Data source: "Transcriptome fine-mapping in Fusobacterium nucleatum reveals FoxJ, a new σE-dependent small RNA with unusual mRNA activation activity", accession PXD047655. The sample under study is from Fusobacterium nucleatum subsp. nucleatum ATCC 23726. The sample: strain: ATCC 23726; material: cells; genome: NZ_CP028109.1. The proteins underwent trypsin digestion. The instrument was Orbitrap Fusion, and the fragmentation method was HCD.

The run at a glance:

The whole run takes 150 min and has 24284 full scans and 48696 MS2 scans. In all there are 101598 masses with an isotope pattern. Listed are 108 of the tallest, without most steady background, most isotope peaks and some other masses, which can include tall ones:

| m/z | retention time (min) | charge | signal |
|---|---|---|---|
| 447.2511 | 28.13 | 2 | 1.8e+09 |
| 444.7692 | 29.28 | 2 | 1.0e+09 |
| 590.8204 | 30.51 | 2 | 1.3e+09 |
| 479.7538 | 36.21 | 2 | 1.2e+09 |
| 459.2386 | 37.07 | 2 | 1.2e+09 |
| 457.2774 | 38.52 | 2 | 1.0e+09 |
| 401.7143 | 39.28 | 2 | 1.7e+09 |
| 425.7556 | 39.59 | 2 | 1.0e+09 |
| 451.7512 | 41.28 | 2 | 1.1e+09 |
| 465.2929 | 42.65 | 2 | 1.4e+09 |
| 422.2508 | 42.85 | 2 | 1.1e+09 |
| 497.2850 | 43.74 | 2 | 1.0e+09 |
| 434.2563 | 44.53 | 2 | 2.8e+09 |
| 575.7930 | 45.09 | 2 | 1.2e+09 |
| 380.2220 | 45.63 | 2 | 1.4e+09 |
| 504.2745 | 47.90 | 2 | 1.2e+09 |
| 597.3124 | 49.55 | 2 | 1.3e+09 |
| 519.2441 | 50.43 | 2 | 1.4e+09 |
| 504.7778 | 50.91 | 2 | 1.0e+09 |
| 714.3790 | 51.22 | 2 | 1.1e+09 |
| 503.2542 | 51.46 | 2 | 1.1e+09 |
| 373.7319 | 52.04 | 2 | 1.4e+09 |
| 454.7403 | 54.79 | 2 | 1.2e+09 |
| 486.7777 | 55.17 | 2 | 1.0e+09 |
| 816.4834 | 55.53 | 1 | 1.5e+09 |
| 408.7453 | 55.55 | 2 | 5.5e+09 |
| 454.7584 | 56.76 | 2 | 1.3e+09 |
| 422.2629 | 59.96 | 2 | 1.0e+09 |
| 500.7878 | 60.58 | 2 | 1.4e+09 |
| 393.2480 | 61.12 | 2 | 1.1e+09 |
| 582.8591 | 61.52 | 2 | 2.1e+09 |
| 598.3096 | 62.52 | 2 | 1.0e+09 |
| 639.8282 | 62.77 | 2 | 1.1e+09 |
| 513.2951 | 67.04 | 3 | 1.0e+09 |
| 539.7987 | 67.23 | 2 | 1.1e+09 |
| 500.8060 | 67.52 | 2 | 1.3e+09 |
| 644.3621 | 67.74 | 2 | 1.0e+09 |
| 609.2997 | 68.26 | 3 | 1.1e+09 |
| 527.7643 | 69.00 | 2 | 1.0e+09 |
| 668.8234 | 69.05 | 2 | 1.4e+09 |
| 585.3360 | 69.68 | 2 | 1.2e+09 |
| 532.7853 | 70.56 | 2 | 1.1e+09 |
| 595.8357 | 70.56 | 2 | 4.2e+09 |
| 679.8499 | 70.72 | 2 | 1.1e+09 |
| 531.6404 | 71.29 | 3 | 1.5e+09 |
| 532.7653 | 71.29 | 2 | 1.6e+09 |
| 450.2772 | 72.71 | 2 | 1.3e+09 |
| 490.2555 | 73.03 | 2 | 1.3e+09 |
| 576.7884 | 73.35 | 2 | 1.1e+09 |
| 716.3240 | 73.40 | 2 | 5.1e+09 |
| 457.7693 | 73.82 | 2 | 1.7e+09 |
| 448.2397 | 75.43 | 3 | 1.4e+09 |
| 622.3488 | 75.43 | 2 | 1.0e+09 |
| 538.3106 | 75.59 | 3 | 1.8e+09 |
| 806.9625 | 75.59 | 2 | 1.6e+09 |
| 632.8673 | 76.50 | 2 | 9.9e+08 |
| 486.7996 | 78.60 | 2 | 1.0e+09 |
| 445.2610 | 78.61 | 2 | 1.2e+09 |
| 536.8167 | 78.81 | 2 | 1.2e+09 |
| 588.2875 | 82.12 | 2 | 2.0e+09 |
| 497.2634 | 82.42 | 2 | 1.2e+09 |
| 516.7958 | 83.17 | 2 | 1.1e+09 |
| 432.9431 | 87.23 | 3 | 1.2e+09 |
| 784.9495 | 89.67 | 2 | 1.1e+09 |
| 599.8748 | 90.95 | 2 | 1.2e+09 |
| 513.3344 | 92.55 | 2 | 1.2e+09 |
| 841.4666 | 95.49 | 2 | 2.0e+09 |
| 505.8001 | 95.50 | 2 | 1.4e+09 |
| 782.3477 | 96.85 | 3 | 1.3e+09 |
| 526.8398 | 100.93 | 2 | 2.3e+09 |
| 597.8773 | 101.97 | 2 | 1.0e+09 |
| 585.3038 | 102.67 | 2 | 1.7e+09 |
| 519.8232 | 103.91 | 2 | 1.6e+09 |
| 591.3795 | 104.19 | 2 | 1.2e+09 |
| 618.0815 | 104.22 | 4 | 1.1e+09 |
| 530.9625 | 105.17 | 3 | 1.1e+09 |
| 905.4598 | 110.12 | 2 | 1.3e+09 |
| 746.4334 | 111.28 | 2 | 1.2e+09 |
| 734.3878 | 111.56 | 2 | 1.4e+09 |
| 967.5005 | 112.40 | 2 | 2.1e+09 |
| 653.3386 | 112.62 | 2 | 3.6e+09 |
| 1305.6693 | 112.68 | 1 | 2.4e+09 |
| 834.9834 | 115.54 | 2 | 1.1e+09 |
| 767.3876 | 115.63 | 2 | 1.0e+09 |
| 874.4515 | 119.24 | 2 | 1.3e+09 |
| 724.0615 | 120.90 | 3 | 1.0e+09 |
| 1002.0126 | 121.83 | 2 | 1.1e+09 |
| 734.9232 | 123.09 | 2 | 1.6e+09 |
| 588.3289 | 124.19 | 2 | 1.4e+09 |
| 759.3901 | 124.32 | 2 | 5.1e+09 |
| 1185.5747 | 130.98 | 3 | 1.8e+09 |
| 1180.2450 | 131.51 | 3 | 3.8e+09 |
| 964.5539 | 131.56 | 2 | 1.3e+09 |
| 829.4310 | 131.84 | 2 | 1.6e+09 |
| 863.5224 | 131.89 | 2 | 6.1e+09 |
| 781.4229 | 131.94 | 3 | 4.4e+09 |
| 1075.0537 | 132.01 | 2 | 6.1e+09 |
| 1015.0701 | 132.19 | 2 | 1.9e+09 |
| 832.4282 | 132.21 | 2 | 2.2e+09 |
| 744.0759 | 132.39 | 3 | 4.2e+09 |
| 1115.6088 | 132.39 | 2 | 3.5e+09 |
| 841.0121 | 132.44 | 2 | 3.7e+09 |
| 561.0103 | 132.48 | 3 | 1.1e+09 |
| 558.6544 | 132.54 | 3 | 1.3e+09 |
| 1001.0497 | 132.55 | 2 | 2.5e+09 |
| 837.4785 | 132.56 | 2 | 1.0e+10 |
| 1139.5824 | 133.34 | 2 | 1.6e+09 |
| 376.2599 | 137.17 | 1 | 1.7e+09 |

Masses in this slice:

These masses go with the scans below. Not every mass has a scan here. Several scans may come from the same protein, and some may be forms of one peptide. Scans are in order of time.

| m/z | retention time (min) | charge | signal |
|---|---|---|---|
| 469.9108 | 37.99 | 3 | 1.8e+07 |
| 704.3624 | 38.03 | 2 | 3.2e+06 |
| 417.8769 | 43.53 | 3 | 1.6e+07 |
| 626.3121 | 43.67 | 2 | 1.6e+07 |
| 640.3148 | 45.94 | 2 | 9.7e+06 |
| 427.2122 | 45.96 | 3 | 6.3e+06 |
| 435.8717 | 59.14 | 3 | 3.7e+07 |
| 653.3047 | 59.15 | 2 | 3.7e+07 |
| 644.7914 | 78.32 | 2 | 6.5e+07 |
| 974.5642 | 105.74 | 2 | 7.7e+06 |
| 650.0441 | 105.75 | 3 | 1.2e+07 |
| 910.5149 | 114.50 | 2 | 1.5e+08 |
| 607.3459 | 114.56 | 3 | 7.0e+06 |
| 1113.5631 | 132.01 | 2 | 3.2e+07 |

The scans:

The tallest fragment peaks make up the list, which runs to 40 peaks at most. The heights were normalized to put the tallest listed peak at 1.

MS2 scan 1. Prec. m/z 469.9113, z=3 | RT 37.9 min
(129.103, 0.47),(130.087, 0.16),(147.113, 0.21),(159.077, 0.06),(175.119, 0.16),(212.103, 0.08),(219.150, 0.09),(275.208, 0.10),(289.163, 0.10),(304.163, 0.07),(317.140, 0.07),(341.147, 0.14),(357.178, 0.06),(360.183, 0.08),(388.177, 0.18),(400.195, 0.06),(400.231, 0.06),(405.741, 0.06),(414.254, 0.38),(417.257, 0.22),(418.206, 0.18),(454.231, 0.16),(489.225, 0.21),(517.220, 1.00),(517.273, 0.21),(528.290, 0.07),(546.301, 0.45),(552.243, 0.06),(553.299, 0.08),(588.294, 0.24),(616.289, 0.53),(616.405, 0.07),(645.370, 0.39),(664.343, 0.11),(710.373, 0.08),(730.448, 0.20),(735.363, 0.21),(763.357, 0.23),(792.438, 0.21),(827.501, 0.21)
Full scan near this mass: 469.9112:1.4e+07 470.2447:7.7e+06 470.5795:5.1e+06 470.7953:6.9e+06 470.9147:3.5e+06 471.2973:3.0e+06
Fragment ions:
129.103 y1-H2O
130.087 y1-NH3
147.113 y1
317.140 b2
360.183 a3
388.177 b3
400.195 ENR internal
400.231 y3-NH3
417.257 y3
489.225 a4
517.220 b4
528.290 y4-H2O
546.301 y4
588.294 a5
616.289 b5
645.370 y5
735.363 a6
763.357 b6
792.438 y6
Ranking: {"RC[+57.0215]AEVFVENRK": "firm"}
From: Glycine--tRNA ligase alpha subunit (glyQ, Q8RH45)

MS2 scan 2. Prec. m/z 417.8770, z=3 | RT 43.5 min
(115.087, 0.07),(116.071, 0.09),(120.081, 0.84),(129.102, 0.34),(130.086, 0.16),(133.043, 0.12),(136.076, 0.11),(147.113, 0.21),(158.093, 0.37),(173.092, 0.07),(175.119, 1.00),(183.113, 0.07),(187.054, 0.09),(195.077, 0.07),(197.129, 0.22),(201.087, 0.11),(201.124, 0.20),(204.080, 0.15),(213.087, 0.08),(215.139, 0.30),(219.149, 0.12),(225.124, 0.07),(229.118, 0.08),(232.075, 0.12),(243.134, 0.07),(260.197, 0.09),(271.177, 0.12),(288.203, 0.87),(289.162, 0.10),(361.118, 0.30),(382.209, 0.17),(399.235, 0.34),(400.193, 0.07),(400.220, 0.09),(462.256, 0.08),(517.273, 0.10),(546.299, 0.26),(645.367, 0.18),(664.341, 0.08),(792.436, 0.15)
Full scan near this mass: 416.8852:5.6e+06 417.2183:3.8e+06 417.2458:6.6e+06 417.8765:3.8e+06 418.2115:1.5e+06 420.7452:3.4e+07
Against scan 1, the neutral mass is about 156.10 Da lighter. The peaks in common include that scan's y1, y4, y5 and y6. Shifted by that mass: scan 1's b3 to 232.075 (b2 here), b4 to 361.118 (b3 here).
Fragment ions:
120.081 immonium F
129.102 y1-H2O
130.086 y1-NH3
133.043 a1
147.113 y1
204.080 a2
232.075 b2
361.118 b3
400.193 ENR internal
546.299 y4
645.367 y5
792.436 y6
Ranking: {"C[+57.0215]AEVFVENRK": "firm"}
From: Glycine--tRNA ligase alpha subunit (glyQ, Q8RH45)

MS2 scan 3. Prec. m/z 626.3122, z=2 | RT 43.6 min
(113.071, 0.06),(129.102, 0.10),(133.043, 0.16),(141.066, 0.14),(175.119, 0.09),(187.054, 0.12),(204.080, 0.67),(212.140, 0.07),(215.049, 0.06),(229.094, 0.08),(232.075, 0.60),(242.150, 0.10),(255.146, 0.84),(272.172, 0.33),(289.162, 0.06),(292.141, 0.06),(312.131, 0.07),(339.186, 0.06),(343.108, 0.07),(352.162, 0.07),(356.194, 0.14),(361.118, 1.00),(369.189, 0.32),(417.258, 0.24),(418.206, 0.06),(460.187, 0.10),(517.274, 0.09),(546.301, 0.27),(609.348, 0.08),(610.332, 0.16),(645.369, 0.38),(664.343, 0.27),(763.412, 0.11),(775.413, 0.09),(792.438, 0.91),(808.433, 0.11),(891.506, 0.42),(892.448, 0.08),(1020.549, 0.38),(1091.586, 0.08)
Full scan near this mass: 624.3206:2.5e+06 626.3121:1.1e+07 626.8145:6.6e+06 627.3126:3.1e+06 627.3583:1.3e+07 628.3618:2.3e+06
Same neutral mass as scan 2, in a different charge state and at about the same time. The peaks in common include scan 2's b2, b3, y4, y5 and y6.
Fragment ions:
129.102 y1-H2O
133.043 a1
204.080 a2
232.075 b2
343.108 b3-H2O
361.118 b3
417.258 y3
460.187 b4
546.301 y4
645.369 y5
775.413 y6-NH3
792.438 y6
891.506 y7
1020.549 y8
1091.586 y9
Ranking: {"C[+57.0215]AEVFVENRK": "firm"}
From: Glycine--tRNA ligase alpha subunit (glyQ, Q8RH45)

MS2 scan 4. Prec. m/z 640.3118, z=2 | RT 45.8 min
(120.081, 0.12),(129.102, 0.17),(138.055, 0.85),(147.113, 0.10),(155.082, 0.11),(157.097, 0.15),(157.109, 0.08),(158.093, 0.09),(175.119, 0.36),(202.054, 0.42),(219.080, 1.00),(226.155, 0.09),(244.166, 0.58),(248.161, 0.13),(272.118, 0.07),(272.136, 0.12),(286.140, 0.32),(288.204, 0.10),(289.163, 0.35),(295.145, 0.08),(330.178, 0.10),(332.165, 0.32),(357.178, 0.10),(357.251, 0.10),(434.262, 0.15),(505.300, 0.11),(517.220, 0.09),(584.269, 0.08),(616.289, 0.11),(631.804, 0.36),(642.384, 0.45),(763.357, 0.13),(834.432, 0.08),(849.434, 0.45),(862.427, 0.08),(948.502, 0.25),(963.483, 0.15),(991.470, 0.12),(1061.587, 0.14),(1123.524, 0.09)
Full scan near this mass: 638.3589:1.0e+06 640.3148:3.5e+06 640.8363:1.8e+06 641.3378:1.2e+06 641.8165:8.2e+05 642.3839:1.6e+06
Relative to scan 1, this peptide measures about 128.10 Da lighter. Recurring here: that scan's b4, b5 and b6. Shifted by that mass: that scan's y3 to 289.163 (y2 here).
Fragment ions:
120.081 immonium F
157.109 y1-H2O
158.093 y1-NH3
175.119 y1
272.136 y2-NH3
289.163 y2
517.220 b4
616.289 b5
631.804 p-NH3++
763.357 b6
834.432 a7
862.427 b7
991.470 b8
1123.524 y9
Ranking: {"RC[+57.0215]AEVFVENR": "firm"}
From: Glycine--tRNA ligase alpha subunit (glyQ, Q8RH45)
Probable second peptide in the scan: AM[+15.9949]IVGGTEASVTK, 2+, precursor 640.33. Ions: y1 147.113, b2 219.080, y2 248.161, b3 332.165, y4 434.262, y5 505.300, y9 849.434, y10 948.502, y11 1061.587

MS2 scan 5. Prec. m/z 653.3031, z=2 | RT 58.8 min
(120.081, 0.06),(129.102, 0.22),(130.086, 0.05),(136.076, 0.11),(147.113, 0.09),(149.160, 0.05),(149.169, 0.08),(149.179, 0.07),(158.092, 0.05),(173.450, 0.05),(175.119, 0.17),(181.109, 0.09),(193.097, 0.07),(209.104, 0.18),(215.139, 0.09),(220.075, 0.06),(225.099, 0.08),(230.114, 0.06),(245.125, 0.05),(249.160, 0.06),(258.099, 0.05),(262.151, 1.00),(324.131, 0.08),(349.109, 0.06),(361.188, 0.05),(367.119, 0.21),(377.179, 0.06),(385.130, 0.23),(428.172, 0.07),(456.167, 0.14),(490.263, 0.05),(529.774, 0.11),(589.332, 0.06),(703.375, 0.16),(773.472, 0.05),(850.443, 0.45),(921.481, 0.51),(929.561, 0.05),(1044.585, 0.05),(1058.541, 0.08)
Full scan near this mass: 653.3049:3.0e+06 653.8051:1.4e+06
Fragment ions:
120.081 immonium F
158.092 y1-NH3
175.119 y1
181.109 HA-CO internal
209.104 HA internal
220.075 a2
225.099 SH internal
245.125 y2-NH3
262.151 y2
361.188 FNV internal
367.119 b3-H2O
377.179 y3
385.130 b3
428.172 a4
456.167 b4
490.263 y4
529.774 y9++
589.332 y5
703.375 y6
850.443 y7
921.481 y8
1058.541 y9
Ranking: {"C[+57.0215]SHAFNVLDSR": "firm"}
From: Glycine--tRNA ligase alpha subunit (glyQ, Q8RH45)

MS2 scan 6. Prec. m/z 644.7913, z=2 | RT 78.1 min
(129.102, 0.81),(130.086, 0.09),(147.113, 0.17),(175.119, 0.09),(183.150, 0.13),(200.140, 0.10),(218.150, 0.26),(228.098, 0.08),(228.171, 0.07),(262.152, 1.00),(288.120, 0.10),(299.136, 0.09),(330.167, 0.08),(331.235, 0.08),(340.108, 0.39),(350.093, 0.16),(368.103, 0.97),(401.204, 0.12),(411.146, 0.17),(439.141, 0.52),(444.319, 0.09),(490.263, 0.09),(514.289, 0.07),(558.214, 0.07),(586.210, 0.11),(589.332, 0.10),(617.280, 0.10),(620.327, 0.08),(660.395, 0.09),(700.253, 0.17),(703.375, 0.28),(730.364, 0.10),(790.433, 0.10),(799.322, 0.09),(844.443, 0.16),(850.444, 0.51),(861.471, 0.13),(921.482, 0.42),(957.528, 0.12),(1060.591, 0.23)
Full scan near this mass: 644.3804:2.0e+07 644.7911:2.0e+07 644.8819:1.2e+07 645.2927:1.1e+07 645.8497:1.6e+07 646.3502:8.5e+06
Against scan 5, this peptide measures about 17.02 Da lighter. The peaks in common include that scan's y1, y2, y4, y5, y6, y7 and y8. Shifted by that mass: that scan's b3 to 368.103, b4 to 439.141.
Fragment ions:
175.119 y1
262.152 y2
340.108 a3
350.093 b3-H2O
368.103 b3
411.146 a4
439.141 b4
490.263 y4
558.214 a5
586.210 b5
589.332 y5
700.253 b6
703.375 y6
799.322 b7
850.444 y7
921.482 y8
Ranking: {"C[+39.9949]SHAFNVLDSR": "fair"}
From: Glycine--tRNA ligase alpha subunit (glyQ, Q8RH45), if the peptide is right

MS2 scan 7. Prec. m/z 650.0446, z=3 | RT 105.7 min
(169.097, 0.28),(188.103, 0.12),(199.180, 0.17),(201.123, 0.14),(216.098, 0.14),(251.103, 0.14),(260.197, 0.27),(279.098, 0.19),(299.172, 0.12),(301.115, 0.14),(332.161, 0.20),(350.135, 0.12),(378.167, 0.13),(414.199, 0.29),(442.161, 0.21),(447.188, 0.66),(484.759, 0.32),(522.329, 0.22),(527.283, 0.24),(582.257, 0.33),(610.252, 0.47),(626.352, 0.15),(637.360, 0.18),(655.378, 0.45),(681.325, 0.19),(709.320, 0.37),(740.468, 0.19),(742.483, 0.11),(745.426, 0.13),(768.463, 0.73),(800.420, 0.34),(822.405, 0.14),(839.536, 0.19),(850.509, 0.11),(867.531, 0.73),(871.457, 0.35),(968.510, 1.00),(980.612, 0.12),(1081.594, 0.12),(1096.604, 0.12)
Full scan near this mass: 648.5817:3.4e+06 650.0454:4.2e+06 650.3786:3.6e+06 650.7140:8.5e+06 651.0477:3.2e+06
Fragment ions:
169.097 PA internal
251.103 YD-CO internal
260.197 y2
279.098 YD internal
299.172 QGL internal
301.115 DQG internal
332.161 PAY internal
350.135 AYD internal
378.167 DYV internal
414.199 LDQG internal
442.161 YDY internal
447.188 PAYD internal
484.759 y8++
522.329 y4
610.252 PAYDY internal
637.360 y5
655.378 b6
709.320 PAYDYV internal
740.468 a7
768.463 b7
800.420 y6
839.536 a8
850.509 b8-NH3
867.531 b8
871.457 y7
968.510 y8
980.612 b9
1081.594 y9
Ranking: {"KILDQGLVLPAYDYVLK": "firm"}
From: Glycine--tRNA ligase alpha subunit (glyQ, Q8RH45)

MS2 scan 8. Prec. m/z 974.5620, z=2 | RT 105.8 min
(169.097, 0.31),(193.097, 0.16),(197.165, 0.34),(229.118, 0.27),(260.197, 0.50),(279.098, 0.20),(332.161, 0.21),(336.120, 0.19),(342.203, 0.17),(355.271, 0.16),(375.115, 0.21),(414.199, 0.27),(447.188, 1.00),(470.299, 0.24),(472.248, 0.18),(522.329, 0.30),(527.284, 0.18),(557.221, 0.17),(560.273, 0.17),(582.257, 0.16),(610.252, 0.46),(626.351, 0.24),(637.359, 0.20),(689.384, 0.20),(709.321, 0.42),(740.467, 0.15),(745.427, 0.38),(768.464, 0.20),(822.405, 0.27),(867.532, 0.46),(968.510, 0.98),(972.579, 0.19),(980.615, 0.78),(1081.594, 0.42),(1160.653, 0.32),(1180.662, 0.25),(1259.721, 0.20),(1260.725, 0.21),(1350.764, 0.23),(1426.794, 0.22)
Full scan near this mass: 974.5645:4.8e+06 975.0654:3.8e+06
The same neutral mass as scan 7, at another charge and at about the same time. Shared peaks include that scan's b7, b8, b9, y2, y4, y5, y8 and y9.
Fragment ions:
169.097 PA internal
229.118 LD internal
260.197 y2
279.098 YD internal
332.161 PAY internal
342.203 ILD internal
355.271 b3
414.199 LDQG internal
447.188 PAYD internal
470.299 b4
522.329 y4
610.252 PAYDY internal
637.359 y5
709.321 PAYDYV internal
740.467 a7
768.464 b7
867.532 b8
968.510 y8
980.615 b9
1081.594 y9
1180.662 y10
1350.764 y12
1426.794 b13
Ranking: {"KILDQGLVLPAYDYVLK": "firm"}
From: Glycine--tRNA ligase alpha subunit (glyQ, Q8RH45)

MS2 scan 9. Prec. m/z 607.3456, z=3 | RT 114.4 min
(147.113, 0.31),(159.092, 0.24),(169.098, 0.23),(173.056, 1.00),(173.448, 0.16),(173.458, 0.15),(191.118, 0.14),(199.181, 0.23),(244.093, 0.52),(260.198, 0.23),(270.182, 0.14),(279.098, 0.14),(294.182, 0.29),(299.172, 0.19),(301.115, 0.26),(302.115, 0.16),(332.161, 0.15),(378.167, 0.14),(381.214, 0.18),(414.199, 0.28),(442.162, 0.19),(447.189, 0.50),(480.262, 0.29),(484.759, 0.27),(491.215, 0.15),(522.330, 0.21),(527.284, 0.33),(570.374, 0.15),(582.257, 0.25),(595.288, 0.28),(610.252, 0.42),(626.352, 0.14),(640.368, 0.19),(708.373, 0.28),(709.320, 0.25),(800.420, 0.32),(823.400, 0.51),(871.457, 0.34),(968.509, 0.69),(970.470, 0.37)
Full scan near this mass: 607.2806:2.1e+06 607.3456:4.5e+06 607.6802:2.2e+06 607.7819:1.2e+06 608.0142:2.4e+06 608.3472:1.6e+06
Relative to scan 8, the neutral mass is about 128.09 Da lighter. Shared peaks include that scan's y2, y4 and y8. Moved by the same mass: that scan's b7 to 640.368 (b6 here).
Fragment ions:
147.113 y1
199.181 a2
260.198 y2
270.182 GLV internal
299.172 QGL internal
301.115 DQG internal
332.161 PAY internal
378.167 DYV internal
414.199 LDQG internal
442.162 YDY internal
447.189 PAYD internal
484.759 y8++
522.330 y4
527.284 b5
610.252 PAYDY internal
640.368 b6
709.320 PAYDYV internal
800.420 y6
871.457 y7
968.509 y8
Ranking: {"ILDQGLVLPAYDYVLK": "firm"}
From: Glycine--tRNA ligase alpha subunit (glyQ, Q8RH45)
Probable second peptide in the scan: DGAFDIDWFK, 2+, precursor 607.28. Ions: b2 173.056, b3 244.093, y2 294.182, y3 480.262, y4 595.288, y5 708.373, y6 823.400, y7 970.470

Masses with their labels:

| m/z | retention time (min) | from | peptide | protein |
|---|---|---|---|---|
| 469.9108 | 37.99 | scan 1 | RC[+57.0215]AEVFVENRK | glyQ |
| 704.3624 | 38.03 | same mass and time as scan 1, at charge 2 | RC[+57.0215]AEVFVENRK | glyQ |
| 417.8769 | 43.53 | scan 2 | C[+57.0215]AEVFVENRK | glyQ |
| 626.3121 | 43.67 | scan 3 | C[+57.0215]AEVFVENRK | glyQ |
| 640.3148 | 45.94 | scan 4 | RC[+57.0215]AEVFVENR | glyQ |
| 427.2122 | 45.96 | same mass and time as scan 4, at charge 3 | RC[+57.0215]AEVFVENR | glyQ |
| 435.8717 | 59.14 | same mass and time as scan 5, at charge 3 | C[+57.0215]SHAFNVLDSR | glyQ |
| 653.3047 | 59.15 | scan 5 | C[+57.0215]SHAFNVLDSR | glyQ |
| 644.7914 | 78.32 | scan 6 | C[+39.9949]SHAFNVLDSR (uncertain) | glyQ, if the peptide is right |
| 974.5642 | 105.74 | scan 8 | KILDQGLVLPAYDYVLK | glyQ |
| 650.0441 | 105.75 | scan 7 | KILDQGLVLPAYDYVLK | glyQ |
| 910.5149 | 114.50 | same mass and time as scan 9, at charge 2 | ILDQGLVLPAYDYVLK | glyQ |
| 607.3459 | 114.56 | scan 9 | ILDQGLVLPAYDYVLK | glyQ |
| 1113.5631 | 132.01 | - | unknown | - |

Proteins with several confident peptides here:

- Scans 1, 2, 3, 4, 5, 7, 8 and 9: 6 peptides of Glycine--tRNA ligase alpha subunit (glyQ, Q8RH45). These scans cover residues 222-249 and 270-280 of its 290 residues. Scan 6 may belong here too.